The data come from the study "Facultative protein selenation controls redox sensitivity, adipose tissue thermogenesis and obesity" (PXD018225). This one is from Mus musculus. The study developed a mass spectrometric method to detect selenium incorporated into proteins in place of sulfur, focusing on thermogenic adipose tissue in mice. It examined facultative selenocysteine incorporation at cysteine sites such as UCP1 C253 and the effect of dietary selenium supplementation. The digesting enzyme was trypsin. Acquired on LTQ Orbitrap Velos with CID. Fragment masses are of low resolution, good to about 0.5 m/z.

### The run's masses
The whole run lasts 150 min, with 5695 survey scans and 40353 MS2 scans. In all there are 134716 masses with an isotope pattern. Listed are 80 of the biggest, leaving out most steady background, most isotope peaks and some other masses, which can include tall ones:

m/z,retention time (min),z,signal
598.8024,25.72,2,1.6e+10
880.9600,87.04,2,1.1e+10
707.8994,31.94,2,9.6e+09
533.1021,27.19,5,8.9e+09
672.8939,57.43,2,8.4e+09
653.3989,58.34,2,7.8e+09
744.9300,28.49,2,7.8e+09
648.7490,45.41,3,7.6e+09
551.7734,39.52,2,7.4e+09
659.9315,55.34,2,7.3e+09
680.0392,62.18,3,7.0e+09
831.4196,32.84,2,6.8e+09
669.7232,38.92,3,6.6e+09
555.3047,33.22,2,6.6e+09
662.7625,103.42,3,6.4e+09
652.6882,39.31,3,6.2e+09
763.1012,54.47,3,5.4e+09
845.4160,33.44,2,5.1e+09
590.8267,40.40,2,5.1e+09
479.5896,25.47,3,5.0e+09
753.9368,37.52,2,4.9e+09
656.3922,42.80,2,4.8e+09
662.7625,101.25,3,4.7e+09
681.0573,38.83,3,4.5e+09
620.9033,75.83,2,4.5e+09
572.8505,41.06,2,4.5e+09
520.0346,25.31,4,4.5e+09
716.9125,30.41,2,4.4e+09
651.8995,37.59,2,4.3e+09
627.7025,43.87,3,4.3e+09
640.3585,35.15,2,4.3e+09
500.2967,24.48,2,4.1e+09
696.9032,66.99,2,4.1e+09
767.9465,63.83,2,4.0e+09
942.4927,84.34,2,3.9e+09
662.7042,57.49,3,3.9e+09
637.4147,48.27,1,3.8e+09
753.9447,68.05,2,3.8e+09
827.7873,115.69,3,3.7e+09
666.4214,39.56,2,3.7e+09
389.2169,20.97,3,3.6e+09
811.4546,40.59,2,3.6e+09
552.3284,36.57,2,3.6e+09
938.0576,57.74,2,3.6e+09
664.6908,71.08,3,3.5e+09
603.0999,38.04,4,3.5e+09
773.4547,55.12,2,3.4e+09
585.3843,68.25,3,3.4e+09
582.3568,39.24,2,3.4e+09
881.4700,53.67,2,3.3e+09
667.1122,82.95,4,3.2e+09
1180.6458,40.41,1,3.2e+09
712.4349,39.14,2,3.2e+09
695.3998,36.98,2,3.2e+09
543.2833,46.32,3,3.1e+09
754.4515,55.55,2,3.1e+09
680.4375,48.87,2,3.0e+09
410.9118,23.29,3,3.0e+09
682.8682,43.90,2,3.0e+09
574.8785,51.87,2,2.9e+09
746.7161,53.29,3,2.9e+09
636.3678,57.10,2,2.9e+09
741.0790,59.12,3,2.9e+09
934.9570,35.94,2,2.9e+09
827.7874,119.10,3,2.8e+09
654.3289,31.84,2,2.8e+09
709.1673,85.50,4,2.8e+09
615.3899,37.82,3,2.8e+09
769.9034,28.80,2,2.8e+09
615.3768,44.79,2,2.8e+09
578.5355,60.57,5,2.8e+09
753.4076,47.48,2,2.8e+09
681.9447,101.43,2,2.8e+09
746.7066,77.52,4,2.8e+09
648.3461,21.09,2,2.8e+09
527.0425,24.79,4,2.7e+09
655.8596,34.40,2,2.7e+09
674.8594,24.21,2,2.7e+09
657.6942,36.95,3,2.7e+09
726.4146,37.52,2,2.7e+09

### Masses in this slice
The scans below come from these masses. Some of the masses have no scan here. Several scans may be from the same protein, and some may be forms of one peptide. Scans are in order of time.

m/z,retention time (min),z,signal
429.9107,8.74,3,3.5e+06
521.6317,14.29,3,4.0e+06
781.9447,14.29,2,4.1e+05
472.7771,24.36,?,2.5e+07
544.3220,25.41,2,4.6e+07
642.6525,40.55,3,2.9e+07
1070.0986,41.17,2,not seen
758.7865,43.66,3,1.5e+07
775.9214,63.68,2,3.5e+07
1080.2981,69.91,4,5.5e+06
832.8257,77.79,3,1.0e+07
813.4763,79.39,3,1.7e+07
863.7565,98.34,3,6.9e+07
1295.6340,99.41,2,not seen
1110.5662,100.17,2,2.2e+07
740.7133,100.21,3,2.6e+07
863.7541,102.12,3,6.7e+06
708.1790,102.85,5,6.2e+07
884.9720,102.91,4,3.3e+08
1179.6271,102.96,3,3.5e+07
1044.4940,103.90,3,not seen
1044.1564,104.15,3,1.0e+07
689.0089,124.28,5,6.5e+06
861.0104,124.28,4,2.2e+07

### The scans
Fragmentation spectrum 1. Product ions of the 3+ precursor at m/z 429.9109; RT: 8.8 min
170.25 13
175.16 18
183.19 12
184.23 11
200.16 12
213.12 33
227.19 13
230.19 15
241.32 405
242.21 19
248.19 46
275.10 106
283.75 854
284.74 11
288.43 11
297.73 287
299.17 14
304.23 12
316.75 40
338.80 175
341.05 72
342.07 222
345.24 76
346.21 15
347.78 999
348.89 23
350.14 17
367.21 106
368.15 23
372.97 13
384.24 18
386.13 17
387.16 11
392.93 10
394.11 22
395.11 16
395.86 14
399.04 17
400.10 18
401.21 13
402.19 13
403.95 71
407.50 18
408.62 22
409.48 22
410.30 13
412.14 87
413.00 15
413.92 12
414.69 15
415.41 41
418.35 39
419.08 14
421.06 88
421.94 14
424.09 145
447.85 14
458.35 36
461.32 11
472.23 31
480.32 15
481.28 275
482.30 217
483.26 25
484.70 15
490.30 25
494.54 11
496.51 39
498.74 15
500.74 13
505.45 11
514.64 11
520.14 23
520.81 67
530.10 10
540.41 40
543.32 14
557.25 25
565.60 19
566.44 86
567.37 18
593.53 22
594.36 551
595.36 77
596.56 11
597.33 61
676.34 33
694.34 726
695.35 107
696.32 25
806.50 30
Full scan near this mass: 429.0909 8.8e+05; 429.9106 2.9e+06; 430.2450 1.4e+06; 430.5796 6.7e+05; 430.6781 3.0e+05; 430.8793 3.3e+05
Call: (+229.16)-HNIPDHGLR, 99%
Source protein: Mitochondrial antiviral-signaling protein (Mavs, Q8VCF0)
Peak labels: y6 2+ = 347.78, y6 = 694.34, b3 = 594.36, b2 2+ = 241.32, b3 2+ = 297.73, b2 = 481.28, y6-H2O 2+ = 338.80, precursor-H2O 3+ = 424.09, y6 13C = 695.35, b1 = 367.21, a3 = 566.44, b3 13C = 595.36, y3 = 345.24, y5 = 597.33, y6-H2O = 676.34, b6 2+ = 472.23, b5 = 806.50, b8 2+ = 557.25, b1 13C = 368.15

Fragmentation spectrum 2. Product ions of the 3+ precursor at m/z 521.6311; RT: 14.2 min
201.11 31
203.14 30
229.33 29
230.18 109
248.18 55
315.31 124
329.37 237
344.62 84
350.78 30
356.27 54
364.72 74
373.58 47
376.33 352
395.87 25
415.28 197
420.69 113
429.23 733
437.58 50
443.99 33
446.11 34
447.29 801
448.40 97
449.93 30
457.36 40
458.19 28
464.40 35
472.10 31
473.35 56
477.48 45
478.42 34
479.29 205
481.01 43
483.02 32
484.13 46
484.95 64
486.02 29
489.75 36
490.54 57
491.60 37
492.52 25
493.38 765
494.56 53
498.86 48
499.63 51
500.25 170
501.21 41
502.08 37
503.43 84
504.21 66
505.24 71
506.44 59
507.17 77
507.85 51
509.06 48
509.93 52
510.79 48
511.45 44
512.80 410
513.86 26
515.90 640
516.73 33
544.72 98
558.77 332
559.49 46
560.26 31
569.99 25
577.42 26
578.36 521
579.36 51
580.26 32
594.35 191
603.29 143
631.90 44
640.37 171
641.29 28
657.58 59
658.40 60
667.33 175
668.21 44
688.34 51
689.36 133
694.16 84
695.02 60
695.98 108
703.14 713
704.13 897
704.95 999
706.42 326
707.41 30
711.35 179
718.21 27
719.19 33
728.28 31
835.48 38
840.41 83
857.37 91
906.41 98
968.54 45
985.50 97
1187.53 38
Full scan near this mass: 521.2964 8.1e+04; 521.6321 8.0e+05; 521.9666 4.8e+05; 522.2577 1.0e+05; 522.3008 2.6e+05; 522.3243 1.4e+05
Call: (+229.16)-ARAEAEQMAK(+229.16), 99%
Source protein: Flotillin-1 (Flot1, O08917)
Peak labels: y2 = 447.29, b7 2+ = 493.38, b6 2+ or a2 = 429.23, precursor-H2O 3+ = 515.90, y3 = 578.36, y1 = 376.33, b8 2+ = 558.77, y4 = 706.42, b4 2+ = 329.37, b9 2+ = 594.35, b4-NH3 = 640.37, a3 = 500.25, y4-NH3 = 689.36, b6-NH3 2+ or b6-H2O 2+ = 420.69, y6 = 906.41, y2 13C = 448.40, b7 = 985.50, b6 = 857.37, b6-NH3 = 840.41, y3 13C = 579.36, y9 2+ = 631.90, b2 = 457.36, y5 = 835.48, b9 = 1187.53, b5 = 728.28, y4 13C = 707.41, b4-NH3 13C = 641.29

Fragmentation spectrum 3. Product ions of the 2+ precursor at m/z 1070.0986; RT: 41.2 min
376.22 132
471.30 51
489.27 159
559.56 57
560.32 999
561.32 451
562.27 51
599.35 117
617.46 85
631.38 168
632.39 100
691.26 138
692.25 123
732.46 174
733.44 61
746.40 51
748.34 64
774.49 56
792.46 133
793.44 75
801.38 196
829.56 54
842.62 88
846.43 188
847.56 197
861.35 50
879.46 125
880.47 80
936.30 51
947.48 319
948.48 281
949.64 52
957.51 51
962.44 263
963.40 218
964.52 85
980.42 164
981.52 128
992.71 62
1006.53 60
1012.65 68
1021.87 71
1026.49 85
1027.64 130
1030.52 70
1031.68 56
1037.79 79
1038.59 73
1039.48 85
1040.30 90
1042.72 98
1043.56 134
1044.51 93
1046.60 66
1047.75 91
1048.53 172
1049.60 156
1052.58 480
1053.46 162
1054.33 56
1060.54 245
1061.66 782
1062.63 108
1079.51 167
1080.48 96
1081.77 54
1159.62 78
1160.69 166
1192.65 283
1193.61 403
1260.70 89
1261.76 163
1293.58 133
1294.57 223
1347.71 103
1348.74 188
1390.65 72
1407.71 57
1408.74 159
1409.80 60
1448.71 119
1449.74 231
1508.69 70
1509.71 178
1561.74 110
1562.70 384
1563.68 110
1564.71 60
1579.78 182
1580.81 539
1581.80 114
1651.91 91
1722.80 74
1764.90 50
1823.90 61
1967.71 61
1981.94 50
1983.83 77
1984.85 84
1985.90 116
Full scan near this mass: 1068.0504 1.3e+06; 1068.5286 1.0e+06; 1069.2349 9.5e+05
Call: (+229.16)-STAAMTSTVLTNTAPSK(+229.16), 99%
Source protein: Mitochondrial antiviral-signaling protein (Mavs, Q8VCF0)
Peak labels: y3 or b4 = 560.32, b14-NH3 or y13-NH3 = 1562.70, y7 = 947.48, b10 = 1192.65, b8-H2O = 962.44, y8 = 1060.54, y6 = 846.43, y13 or b14 = 1579.78, y5 = 732.46, y4 = 631.38, b9 = 1079.51, b8 = 980.42, b3 = 489.27, b5 = 691.26, y8-NH3 = 1043.56, b11 = 1293.58, b6 = 792.46, y1 = 376.22, b8 13C = 981.52, b7 = 879.46, y12 = 1448.71, b14-H2O = 1561.74, y11 = 1347.71, b9 13C = 1080.48, y8-NH3 13C = 1044.51, y10 = 1260.70, b7 13C = 880.47, y9 = 1159.62, b6 13C = 793.44, b12-NH3 = 1390.65, b13 = 1508.69, y5 13C = 733.44, b12 = 1407.71, b6-H2O = 774.49, y6-NH3 = 829.56, b3-H2O = 471.30

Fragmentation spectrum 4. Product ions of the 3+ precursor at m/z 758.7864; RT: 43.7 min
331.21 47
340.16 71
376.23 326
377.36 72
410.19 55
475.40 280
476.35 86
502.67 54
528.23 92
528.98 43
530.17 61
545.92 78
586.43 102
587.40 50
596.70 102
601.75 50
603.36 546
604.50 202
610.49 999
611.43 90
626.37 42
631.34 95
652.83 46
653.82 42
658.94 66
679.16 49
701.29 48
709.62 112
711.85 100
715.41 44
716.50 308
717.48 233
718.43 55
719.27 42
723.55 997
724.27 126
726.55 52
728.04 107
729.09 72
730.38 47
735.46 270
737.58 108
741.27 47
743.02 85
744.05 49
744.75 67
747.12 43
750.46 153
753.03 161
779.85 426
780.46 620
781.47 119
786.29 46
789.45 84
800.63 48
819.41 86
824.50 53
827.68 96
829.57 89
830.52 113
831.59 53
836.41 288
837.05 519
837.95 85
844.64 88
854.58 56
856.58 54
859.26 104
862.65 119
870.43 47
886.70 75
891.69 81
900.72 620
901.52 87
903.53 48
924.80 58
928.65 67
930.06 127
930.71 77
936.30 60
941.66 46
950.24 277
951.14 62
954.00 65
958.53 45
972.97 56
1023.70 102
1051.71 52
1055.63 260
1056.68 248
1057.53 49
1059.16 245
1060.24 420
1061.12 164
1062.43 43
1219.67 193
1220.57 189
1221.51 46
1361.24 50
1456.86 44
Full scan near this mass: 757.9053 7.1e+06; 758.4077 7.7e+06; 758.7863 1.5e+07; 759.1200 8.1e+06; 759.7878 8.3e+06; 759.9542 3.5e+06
Call: (+229.16)-TK(+229.16)MPSSEPELIQVK(+229.16), 99%
Source protein: Neutral amino acid transporter B(0) (Slc1a5, P51912)
Peak labels: b7 2+ = 610.49, b9 2+ = 723.55, b12 2+ = 900.72, y3 = 603.36, b10 2+ = 779.85, y1 = 376.23, y4 = 716.50, b11 2+ = 836.41, y2 = 475.40, b13 2+ = 950.24, y7 = 1055.63, y3 13C = 604.50, b7 = 1219.67, precursor-H2O 3+ = 753.03, y3-NH3 = 586.43, b11-H2O 2+ = 827.68, y7 2+ = 528.23, y5 = 829.57, y2 13C = 476.35, b3 = 819.41, b12-H2O 2+ = 891.69, b6 2+ = 545.92, y1 13C = 377.36, b8 2+ = 658.94, y3-NH3 13C = 587.40, b1 = 331.21, y6 = 958.53

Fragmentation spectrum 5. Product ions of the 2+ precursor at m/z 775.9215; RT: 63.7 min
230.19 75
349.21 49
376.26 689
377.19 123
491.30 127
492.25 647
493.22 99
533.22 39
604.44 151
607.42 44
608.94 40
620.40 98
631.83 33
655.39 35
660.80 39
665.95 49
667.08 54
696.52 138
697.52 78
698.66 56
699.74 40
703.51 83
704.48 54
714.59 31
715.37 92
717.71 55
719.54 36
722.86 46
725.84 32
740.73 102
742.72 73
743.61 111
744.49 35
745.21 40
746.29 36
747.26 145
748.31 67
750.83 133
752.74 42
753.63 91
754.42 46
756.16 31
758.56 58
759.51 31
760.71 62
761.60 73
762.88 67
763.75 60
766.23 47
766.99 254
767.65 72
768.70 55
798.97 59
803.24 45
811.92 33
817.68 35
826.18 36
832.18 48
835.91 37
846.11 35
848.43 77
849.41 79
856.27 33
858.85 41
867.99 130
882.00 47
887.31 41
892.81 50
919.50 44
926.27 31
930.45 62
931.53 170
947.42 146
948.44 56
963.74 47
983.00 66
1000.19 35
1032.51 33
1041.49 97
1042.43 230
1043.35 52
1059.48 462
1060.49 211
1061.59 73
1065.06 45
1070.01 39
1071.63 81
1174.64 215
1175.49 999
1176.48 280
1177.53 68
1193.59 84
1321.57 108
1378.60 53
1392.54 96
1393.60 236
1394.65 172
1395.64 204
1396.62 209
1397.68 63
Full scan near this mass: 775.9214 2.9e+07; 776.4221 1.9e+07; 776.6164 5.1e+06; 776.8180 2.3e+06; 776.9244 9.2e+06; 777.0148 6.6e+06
Call: (+229.16)-FDQC(+125.05)VLDK(+229.16), 99%
Source protein: NADH dehydrogenase [ubiquinone] 1 alpha subcomplex subunit 8 (Ndufa8, Q9DCJ5)
Peak labels: b7 = 1175.49, y1 = 376.26, b2 = 492.25, y6 = 1059.48, b7 13C = 1176.48, precursor-H2O 2+ = 766.99, b6-H2O or y6-NH3 = 1042.43, y7 = 1174.64, y5 = 931.53, y3 = 604.44, b5 = 947.42, y2 = 491.30, b1 = 377.19, b2 13C = 493.22, b3 = 620.40, y6-H2O = 1041.49, y4 = 703.51, b4 = 848.43, b5-NH3 = 930.45, b5 13C = 948.44, a1 = 349.21, a6 = 1032.51

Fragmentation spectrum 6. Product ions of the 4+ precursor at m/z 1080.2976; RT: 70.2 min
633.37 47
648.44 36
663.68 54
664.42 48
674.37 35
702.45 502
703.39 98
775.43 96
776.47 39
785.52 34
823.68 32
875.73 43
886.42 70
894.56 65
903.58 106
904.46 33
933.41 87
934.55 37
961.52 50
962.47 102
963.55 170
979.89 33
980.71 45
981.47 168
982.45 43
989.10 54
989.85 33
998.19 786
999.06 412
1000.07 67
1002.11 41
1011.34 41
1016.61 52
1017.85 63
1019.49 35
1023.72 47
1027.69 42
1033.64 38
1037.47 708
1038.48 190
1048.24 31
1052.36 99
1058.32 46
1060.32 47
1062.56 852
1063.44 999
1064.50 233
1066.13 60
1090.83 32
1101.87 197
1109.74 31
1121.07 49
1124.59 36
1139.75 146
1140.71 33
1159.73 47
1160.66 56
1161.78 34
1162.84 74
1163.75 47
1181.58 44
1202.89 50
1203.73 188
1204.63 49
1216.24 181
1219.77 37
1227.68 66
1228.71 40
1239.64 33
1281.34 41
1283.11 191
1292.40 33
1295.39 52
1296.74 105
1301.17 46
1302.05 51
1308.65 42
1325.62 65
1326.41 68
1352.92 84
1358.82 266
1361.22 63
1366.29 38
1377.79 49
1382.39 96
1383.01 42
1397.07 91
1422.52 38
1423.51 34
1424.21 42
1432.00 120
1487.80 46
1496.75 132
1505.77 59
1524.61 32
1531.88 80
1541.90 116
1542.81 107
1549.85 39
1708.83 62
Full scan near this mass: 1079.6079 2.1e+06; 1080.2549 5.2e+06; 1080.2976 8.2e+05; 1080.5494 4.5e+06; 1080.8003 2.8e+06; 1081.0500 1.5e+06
Call: (+229.16)-ETPSC(+125.05)PK(+229.16)PVQ(+0.98)DTQPPESPVENSEQLLQTNSGAVAR, 25%; or (+229.16)-ETPSC(+125.05)PK(+229.16)PVQDTQPPESPVEN(+0.98)SEQLLQTNSGAVAR, 15%; or (+229.16)-ETPSC(+125.05)PK(+229.16)PVQDTQ(+0.98)PPESPVENSEQLLQTNSGAVAR, 10%; or (+229.16)-ETPSC(+125.05)PK(+229.16)PVQDTQPPESPVENSEQ(+0.98)LLQTNSGAVAR, 10%
Source protein: Mitochondrial antiviral-signaling protein (Mavs, Q8VCF0), if the peptide is right
Peak labels for the leading candidate: b17 2+ = 1203.73, y28 2+ = 1496.75, y9 = 903.58, y8 = 775.43, y10 = 1016.61, b7-H2O = 1308.65, y8 13C = 776.47, b20 2+ = 1366.29, y7 = 674.37, y12-H2O = 1239.64, y9 13C = 904.46

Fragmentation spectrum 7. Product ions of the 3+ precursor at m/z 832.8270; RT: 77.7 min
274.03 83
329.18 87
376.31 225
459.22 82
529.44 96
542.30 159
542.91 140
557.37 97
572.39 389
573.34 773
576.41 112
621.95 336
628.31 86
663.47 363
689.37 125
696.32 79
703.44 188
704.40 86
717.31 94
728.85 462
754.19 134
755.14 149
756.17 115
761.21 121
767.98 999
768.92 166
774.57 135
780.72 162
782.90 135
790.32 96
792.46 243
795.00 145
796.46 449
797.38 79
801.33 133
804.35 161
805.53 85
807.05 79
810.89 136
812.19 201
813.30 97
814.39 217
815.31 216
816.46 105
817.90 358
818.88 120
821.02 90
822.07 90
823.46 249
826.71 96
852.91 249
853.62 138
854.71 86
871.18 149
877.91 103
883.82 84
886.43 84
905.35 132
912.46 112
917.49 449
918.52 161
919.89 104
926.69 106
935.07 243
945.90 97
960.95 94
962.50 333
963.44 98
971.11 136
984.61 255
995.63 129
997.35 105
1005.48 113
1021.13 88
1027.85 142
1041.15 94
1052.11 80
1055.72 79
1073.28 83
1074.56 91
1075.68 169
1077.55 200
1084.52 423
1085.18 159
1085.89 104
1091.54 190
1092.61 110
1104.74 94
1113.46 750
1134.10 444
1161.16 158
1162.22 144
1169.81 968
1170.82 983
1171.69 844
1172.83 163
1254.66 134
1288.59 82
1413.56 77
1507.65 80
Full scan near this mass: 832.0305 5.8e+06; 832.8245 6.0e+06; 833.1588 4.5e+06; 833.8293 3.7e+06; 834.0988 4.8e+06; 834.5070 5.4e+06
Call: (+229.16)-VSIVQK(+229.16)EYEGLESSLK(+229.16), 99%
Source protein: Melanoma inhibitory activity protein 2 (Mia2, Q91ZV0)
Peak labels: b9 2+ = 767.98, b12 2+ = 917.49, b10 2+ = 796.46, y15 2+ = 1084.52, y4 = 663.47, b7 2+ = 621.95, y7 = 962.50, y13 2+ = 984.61, b11 2+ = 852.91, y5 = 792.46, y12 2+ = 935.07, y1 = 376.31, y8 = 1091.54, b8 2+ = 703.44, y11 2+ = 871.18, y9 = 1254.66, y6 = 905.35, y3 = 576.41, y8 13C = 1092.61, y7 13C = 963.44, b6 2+ = 557.37, b3 = 529.44, b13 2+ = 960.95, y14 2+ = 1041.15, b1 = 329.18, b4 or y9 2+ = 628.31, b15-H2O 2+ = 1052.11

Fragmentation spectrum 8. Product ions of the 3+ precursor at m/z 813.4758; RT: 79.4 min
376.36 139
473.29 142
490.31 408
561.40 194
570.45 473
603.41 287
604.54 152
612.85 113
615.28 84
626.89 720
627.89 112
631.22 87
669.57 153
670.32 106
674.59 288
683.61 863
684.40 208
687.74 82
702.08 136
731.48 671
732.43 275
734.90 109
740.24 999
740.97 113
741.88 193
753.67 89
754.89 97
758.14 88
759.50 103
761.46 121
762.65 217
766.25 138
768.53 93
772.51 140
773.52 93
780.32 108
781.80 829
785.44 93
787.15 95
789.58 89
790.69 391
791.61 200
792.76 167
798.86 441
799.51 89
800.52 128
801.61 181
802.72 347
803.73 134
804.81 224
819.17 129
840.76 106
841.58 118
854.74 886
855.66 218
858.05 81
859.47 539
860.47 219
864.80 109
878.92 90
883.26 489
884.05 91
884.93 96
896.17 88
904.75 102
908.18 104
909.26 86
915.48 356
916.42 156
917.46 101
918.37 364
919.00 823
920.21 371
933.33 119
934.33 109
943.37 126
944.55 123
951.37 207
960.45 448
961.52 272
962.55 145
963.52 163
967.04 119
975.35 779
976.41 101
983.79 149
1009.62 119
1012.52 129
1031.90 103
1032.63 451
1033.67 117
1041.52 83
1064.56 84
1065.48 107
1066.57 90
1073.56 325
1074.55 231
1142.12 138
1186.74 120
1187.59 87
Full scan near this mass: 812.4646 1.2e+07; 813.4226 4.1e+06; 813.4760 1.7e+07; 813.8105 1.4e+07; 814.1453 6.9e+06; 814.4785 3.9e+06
Call: (+229.16)-TIQVEN(+0.98)SHLILTGAGALNK(+229.16), 50%; or (+229.16)-TIQ(+0.98)VENSHLILTGAGALNK(+229.16), 45%
Source protein: Acetyl-CoA carboxylase 1 (Acaca, Q5SWU9)
Peak labels for the leading candidate: b11 2+ = 740.24, b14 2+ = 854.74, b10 2+ = 683.61, b16 2+ = 919.00, b17 2+ = 975.35, b9 2+ = 626.89, y5 = 731.48, y7 = 859.47, b15 2+ = 883.26, b8 2+ = 570.45, y8 = 960.45, y2 = 490.31, b12 2+ = 790.69, b6 = 915.48, y9 = 1073.56, y3 = 603.41, y5 13C = 732.43, y8 13C = 961.52, y9 13C = 1074.55, y7 13C = 860.47, y13 2+ = 762.65, b6 13C = 916.42, y3 13C = 604.54, y2-NH3 = 473.29, y1 = 376.36, b13 2+ = 819.17, b5 = 800.52, y10 = 1186.74, y6-NH3 = 785.44, y10 13C = 1187.59

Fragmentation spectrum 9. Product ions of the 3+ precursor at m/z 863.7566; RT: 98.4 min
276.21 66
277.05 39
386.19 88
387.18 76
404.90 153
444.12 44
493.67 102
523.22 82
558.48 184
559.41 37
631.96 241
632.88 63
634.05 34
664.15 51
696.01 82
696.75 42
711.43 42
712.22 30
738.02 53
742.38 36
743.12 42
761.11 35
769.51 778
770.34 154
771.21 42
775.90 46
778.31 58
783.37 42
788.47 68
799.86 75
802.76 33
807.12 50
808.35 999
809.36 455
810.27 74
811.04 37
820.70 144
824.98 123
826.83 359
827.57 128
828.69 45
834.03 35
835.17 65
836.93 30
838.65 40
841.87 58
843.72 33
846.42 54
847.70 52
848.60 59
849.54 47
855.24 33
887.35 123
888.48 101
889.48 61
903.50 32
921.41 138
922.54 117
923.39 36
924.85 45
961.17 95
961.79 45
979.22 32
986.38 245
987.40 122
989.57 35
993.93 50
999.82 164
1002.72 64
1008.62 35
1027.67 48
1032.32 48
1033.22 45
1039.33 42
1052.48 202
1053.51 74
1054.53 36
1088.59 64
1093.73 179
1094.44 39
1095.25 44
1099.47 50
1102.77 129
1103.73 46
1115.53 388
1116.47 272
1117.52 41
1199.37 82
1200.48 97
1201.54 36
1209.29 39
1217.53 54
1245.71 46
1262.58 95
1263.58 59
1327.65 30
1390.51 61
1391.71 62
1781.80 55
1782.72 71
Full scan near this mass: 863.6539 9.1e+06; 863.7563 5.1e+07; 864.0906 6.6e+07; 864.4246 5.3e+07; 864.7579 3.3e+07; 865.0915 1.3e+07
Call: (+229.16)-DNTC(+125.05)VVEFQFMLPTSHPNR, 99%
Source protein: Acetyl-CoA carboxylase 1 (Acaca, Q5SWU9)
Peak labels: y7 = 808.35, b10 2+ = 769.51, y7 13C = 809.36, b7 = 1115.53, b7 13C = 1116.47, b6 = 986.38, b8 2+ = 631.96, y9 = 1052.48, b7 2+ = 558.48, b16-H2O 2+ = 1093.73, y7 2+ = 404.90, y8 = 921.41, b16 2+ = 1102.77, b5 = 887.35, b6 13C = 987.40, b6 2+ = 493.67, b8 = 1262.58, y3 = 386.19, b9 2+ = 696.01, y4 = 523.22, y9 13C = 1053.51, b12 13C = 1782.72, b9 = 1390.51, b8 13C = 1263.58, b12 = 1781.80, y12 2+ = 738.02, y6 = 711.43, y8-H2O = 903.50, y11 = 1327.65

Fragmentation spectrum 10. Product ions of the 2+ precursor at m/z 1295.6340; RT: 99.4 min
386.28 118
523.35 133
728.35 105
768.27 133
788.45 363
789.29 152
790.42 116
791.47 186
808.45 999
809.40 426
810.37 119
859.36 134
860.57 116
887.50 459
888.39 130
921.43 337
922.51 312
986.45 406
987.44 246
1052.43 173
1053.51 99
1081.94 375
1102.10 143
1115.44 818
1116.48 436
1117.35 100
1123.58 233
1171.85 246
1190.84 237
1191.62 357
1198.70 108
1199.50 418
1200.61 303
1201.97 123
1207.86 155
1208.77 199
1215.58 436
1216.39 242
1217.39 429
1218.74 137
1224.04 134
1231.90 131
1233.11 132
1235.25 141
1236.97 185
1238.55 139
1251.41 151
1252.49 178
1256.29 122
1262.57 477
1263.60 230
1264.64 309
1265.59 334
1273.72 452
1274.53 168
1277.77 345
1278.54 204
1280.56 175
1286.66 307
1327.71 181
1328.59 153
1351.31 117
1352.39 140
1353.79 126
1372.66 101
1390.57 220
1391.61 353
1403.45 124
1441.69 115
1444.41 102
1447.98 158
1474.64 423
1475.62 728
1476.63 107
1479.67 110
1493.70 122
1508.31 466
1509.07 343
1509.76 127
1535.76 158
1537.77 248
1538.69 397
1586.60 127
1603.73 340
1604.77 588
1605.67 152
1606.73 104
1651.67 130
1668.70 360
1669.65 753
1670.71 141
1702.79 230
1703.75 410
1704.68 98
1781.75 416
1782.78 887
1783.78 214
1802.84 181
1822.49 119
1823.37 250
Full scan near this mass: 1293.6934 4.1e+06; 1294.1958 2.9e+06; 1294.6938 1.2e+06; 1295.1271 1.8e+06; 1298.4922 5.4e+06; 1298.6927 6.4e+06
Call: (+229.16)-DNTC(+125.05)VVEFQFMLPTSHPNR at M+1, 98%
Source protein: Acetyl-CoA carboxylase 1 (Acaca, Q5SWU9)
Peak labels: y7 = 808.45, b7 = 1115.44, b8 = 1262.57, b5 = 887.50, b7 13C = 1116.48, y7 13C = 809.40, y12 = 1474.64, y10 = 1199.50, b12 = 1781.75, b6 = 986.45, b11 = 1668.70, y13 = 1603.73, y8 = 921.43, y10 13C = 1200.61, b10 = 1537.77, b6 13C = 987.44, b8 13C = 1263.60, y14 = 1702.79, b9 = 1390.57, y11 = 1327.71, y9 = 1052.43, y11 13C = 1328.59, a5 = 859.36, y4 = 523.35, b5 13C = 888.39, b11-NH3 = 1651.67, y3 = 386.28, b9-H2O = 1372.66, y9 13C = 1053.51

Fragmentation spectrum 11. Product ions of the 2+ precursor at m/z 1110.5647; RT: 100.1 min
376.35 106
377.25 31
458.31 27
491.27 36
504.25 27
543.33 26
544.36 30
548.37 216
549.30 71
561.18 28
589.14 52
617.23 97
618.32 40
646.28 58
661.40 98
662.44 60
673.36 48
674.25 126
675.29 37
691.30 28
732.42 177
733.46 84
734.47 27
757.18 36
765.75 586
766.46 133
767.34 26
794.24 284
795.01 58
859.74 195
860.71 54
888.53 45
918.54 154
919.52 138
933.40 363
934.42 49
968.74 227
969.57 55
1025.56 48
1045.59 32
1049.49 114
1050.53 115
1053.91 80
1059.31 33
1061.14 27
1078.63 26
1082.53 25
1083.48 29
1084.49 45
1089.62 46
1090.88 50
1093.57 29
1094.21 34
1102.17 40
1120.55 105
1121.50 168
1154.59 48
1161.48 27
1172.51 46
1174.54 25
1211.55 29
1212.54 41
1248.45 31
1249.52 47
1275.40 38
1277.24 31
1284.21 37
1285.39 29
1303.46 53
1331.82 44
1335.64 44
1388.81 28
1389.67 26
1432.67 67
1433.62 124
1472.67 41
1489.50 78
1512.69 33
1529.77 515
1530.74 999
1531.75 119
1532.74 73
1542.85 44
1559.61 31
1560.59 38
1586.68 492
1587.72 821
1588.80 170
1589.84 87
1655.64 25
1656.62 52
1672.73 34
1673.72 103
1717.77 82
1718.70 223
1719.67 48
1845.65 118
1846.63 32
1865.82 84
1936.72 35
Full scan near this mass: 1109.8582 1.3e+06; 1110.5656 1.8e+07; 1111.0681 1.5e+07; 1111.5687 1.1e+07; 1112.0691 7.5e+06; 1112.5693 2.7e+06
Call: NGIAFMGPPSQAMWALGDK(+229.16), 99%
Source protein: Acetyl-CoA carboxylase 1 (Acaca, Q5SWU9)
Peak labels: y12 2+ = 765.75, y12 = 1529.77, y13 = 1586.68, y15 2+ = 933.40, y13 2+ = 794.24, y16 2+ = 968.74, y3 = 548.37, y14 2+ = 859.74, y5 = 732.42, y6 = 918.54, b7-NH3 = 674.25, y7 = 1049.49, y1 = 376.35, y8 = 1120.55, y4 = 661.40, b6-NH3 = 617.23, y5 13C = 733.46, y14 = 1717.77, y18 2+ = 1053.91, y3 13C = 549.30, y11 = 1432.67, b12-NH3 = 1154.59, b7-H2O = 673.36, y10 = 1335.64, b6-NH3 13C = 618.32, b7-NH3 13C = 675.29, y2 = 491.27, b16 = 1672.73, y12-NH3 = 1512.69, b15 = 1559.61, y1 13C = 377.25, b11-NH3 = 1083.48, b7 = 691.30, b11-H2O = 1082.53

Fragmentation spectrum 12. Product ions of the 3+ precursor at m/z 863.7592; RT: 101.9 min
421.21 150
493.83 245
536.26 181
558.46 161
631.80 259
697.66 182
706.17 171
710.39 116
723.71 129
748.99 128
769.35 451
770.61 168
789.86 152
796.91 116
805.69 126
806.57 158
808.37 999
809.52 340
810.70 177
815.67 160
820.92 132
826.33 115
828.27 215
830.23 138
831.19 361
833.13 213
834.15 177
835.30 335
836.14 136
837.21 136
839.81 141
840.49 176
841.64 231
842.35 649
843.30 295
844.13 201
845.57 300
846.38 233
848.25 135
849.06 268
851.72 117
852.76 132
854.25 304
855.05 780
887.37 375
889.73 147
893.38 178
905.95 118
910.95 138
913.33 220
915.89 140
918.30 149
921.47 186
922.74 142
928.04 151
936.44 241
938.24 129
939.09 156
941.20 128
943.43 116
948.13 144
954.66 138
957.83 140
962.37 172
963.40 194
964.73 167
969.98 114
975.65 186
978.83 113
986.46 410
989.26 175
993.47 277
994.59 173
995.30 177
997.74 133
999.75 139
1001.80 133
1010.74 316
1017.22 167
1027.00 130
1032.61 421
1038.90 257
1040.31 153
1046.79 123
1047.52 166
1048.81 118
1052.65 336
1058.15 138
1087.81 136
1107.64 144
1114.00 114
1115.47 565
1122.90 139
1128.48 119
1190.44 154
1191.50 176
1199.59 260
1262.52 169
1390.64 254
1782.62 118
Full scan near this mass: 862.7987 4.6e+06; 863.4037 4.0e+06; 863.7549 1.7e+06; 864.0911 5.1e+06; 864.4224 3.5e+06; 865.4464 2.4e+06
The same precursor as scan 9, but 4 min later. Recurring here: that scan's b6, b7, b8, b9, b10 2+, y7, y8 and y9.
Call: (+229.16)-DNTC(+125.05)VVEFQFMLPTSHPNR, 99%
Source protein: Acetyl-CoA carboxylase 1 (Acaca, Q5SWU9)
Peak labels: y7 = 808.37, b7 = 1115.47, b10 2+ = 769.35, b6 = 986.46, b5 = 887.37, y7 13C = 809.52, y9 = 1052.65, b11 2+ = 835.30, y10 = 1199.59, b9 = 1390.64, y8 = 921.47, b8 = 1262.52

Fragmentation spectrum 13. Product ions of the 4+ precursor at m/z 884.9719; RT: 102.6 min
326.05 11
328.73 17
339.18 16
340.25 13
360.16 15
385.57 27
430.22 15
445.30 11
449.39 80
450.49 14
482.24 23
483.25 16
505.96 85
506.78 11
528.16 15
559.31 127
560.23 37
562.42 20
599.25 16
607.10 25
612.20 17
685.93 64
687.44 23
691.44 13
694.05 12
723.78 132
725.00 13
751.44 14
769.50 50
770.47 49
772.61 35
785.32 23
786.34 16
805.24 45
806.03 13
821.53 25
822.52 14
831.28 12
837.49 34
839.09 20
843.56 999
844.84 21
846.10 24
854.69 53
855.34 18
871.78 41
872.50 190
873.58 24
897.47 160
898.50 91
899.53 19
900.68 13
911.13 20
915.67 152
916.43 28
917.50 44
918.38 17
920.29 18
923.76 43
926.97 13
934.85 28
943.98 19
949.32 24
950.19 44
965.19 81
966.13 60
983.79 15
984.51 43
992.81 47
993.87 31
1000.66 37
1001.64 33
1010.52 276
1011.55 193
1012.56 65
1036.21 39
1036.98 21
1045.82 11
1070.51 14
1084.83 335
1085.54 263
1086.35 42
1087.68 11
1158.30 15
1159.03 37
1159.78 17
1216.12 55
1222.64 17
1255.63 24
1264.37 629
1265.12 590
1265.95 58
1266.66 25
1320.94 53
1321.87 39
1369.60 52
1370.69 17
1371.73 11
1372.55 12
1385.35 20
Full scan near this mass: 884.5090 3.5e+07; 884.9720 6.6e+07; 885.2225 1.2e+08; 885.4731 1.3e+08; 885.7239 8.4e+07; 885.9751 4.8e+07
Call: (+229.16)-SLEPLQLPDFPAAVSGPSAFAPGHNIPDHGLR, 99%
Source protein: Mitochondrial antiviral-signaling protein (Mavs, Q8VCF0)
Peak labels: y16 2+ = 843.56, y25 2+ = 1264.37, y22 2+ = 1084.83, b7 = 1010.52, b7 13C = 1011.55, b6 = 897.47, y18 2+ = 915.67, y22 3+ = 723.78, b3 = 559.31, b6 13C = 898.50, b7 2+ = 505.96, y19 2+ = 965.19, b6 2+ = 449.39, b10 = 1369.60, b5 = 769.50, b3 13C = 560.23, y20 2+ = 1000.66, y12-NH3 = 1266.66, y4 = 482.24, b10 13C = 1370.69

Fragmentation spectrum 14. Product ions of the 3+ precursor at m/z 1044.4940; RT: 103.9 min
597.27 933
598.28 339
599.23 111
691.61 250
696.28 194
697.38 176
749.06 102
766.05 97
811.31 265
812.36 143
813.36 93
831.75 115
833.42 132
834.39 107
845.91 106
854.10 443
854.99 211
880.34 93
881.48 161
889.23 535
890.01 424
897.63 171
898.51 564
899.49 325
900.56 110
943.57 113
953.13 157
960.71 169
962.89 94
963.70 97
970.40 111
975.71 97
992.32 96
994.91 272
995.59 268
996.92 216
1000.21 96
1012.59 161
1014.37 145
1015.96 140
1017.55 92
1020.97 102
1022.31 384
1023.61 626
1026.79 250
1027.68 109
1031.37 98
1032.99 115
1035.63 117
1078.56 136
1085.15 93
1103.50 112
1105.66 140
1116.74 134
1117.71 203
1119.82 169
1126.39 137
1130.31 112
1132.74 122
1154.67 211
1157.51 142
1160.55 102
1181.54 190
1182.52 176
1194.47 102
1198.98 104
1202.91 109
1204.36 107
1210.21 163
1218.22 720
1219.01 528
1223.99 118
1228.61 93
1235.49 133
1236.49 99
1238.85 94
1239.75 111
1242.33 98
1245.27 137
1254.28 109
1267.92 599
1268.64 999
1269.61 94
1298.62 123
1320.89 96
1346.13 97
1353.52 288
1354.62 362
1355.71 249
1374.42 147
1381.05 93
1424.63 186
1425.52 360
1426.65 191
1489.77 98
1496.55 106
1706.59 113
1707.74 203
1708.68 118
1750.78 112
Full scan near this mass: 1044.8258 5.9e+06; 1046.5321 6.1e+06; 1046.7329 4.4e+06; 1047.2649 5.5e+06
Call: (+229.16)-MMYGVSPWGDAPIDFENSAHVPC(+125.05)PR at M+1, 99%
Source protein: Acetyl-CoA carboxylase 1 (Acaca, Q5SWU9)
Peak labels: y4 = 597.27, b20 2+ = 1218.22, b21 2+ = 1267.92, b6 = 898.51, y15 2+ = 889.23, y14 2+ = 854.10, y4 13C = 598.28, b6 13C = 899.49, b10 = 1353.52, b7 = 995.59, b5 = 811.31, y5 = 696.28, b8 = 1181.54, b11 = 1424.63, b8 13C = 1182.52, y21 2+ = 1210.21, b5 13C = 812.36, y9 = 1105.66, y6 = 833.42, y12 = 1496.55, y12 2+ = 749.06, y20 2+ = 1160.55, y17 2+ = 975.71, y22 2+ = 1238.85

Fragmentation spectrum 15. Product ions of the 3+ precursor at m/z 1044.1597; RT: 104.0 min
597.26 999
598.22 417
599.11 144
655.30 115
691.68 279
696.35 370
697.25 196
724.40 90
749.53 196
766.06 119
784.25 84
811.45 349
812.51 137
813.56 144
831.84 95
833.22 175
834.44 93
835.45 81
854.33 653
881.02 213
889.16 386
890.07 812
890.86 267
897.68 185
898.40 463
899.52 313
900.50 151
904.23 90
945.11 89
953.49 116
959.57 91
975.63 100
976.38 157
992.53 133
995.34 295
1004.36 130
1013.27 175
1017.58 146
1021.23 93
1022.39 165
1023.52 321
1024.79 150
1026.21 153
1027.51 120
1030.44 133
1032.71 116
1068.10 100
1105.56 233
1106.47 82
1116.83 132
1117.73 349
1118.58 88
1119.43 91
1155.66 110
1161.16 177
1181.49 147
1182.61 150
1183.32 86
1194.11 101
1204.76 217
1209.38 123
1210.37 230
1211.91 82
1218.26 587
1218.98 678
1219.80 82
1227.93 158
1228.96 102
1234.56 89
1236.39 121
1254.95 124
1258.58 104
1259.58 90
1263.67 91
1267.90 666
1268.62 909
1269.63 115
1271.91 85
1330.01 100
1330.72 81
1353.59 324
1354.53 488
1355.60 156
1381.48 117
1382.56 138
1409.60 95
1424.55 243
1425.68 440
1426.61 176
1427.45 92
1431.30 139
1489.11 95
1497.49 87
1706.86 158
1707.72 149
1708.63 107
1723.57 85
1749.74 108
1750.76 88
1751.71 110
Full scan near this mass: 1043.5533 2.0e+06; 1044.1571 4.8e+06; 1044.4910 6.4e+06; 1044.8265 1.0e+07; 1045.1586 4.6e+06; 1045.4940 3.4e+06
Call: (+229.16)-MMYGVSPWGDAPIDFENSAHVPC(+125.05)PR, 99%
Source protein: Acetyl-CoA carboxylase 1 (Acaca, Q5SWU9)
Peak labels: y4 = 597.26, b21 2+ = 1267.90, y14 2+ = 854.33, b20 2+ = 1218.26, b6 = 898.40, y4 13C = 598.22, y15 2+ = 889.16, y5 = 696.35, b5 = 811.45, b10 = 1353.59, b6 13C = 899.52, b11 = 1424.55, y9 = 1105.56, y5 13C = 697.25, y14 = 1706.86, y14 13C = 1707.72, b8 = 1181.49, b5 13C = 812.51, y11 = 1381.48, b3 = 655.30, b14 = 1749.74, y17 2+ = 975.63, y10 = 1234.56, b14 13C = 1750.76, y9 13C = 1106.47

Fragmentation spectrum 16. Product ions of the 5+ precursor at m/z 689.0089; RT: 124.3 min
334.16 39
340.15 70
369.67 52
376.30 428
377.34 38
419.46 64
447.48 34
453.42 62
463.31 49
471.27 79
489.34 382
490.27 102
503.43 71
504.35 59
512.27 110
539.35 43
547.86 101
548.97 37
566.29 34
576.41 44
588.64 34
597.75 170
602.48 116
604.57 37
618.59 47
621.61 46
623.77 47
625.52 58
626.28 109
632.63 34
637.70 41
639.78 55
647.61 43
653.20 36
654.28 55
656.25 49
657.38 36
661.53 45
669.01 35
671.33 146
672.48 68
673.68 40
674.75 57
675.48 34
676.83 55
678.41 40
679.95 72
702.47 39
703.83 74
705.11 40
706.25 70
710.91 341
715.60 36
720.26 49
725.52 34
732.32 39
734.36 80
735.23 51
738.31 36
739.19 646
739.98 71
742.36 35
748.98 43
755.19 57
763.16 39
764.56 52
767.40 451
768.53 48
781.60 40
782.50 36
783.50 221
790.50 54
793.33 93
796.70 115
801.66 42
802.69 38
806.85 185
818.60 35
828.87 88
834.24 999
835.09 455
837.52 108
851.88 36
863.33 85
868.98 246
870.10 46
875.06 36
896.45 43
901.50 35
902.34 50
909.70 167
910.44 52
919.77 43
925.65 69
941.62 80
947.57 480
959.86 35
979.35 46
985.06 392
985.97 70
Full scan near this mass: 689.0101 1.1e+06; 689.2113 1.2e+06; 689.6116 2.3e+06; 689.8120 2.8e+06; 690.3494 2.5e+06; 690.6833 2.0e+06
Call: (+229.16)-IPVQAVWAGWGHASENPK(+229.16)LPELLLK(+229.16), 99%
Source protein: Acetyl-CoA carboxylase 1 (Acaca, Q5SWU9)
Peak labels: b19 3+ = 834.24, b22 3+ = 947.57, y1 = 376.30, b23 3+ = 985.06, y2 = 489.34, y19 3+ = 868.98, y17 3+ = 783.50, y18 3+ = 806.85, b21 3+ or b15 2+ = 909.70, y3 = 602.48, b18 3+ = 796.70, b7 2+ = 512.27, b6 = 837.52, y2 13C = 490.27, b8 2+ = 547.86, b13-H2O 2+ or b13-NH3 2+ = 793.33, y6 = 941.62, b3 = 539.35, y1 13C = 377.34, y4 = 715.60

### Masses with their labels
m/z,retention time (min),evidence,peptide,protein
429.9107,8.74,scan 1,(+229.16)-HNIPDHGLR,Mavs
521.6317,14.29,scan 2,(+229.16)-ARAEAEQMAK(+229.16),Flot1
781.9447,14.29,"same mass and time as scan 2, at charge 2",(+229.16)-ARAEAEQMAK(+229.16),Flot1
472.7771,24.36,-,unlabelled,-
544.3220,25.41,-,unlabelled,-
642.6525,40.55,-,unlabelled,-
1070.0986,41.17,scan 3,(+229.16)-STAAMTSTVLTNTAPSK(+229.16),Mavs
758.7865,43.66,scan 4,(+229.16)-TK(+229.16)MPSSEPELIQVK(+229.16),Slc1a5
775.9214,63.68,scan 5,(+229.16)-FDQC(+125.05)VLDK(+229.16),Ndufa8
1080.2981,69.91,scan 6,(+229.16)-ETPSC(+125.05)PK(+229.16)PVQ(+0.98)DTQPPESPVENSEQLLQTNSGAVAR (only a guess),"Mavs, if the peptide is right"
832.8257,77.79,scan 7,(+229.16)-VSIVQK(+229.16)EYEGLESSLK(+229.16),Mia2
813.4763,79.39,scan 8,(+229.16)-TIQVEN(+0.98)SHLILTGAGALNK(+229.16) (site uncertain),Acaca
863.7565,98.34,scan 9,(+229.16)-DNTC(+125.05)VVEFQFMLPTSHPNR,Acaca
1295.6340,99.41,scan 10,(+229.16)-DNTC(+125.05)VVEFQFMLPTSHPNR at M+1,Acaca
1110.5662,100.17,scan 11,NGIAFMGPPSQAMWALGDK(+229.16),Acaca
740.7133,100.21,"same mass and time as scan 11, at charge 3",NGIAFMGPPSQAMWALGDK(+229.16),Acaca
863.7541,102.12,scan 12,(+229.16)-DNTC(+125.05)VVEFQFMLPTSHPNR,Acaca
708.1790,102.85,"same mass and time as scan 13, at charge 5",(+229.16)-SLEPLQLPDFPAAVSGPSAFAPGHNIPDHGLR,Mavs
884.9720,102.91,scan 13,(+229.16)-SLEPLQLPDFPAAVSGPSAFAPGHNIPDHGLR,Mavs
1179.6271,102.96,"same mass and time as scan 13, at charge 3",(+229.16)-SLEPLQLPDFPAAVSGPSAFAPGHNIPDHGLR,Mavs
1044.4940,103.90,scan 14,(+229.16)-MMYGVSPWGDAPIDFENSAHVPC(+125.05)PR at M+1,Acaca
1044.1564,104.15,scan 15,(+229.16)-MMYGVSPWGDAPIDFENSAHVPC(+125.05)PR,Acaca
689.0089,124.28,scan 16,(+229.16)-IPVQAVWAGWGHASENPK(+229.16)LPELLLK(+229.16),Acaca
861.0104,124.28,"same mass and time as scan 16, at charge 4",(+229.16)-IPVQAVWAGWGHASENPK(+229.16)LPELLLK(+229.16),Acaca

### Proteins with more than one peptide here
- Scans 1, 3 and 13: 3 peptides of Mitochondrial antiviral-signaling protein (Mavs, Q8VCF0). These scans cover residues 104-135 and 309-325 of its 503 residues. Scan 6 may belong here too.
- Scans 8, 9, 10, 11, 12, 14, 15 and 16: 5 peptides of Acetyl-CoA carboxylase 1 (Acaca, Q5SWU9). These scans cover residues 199-242, 477-501, 1172-1190 and 1837-1855 of its 2345 residues.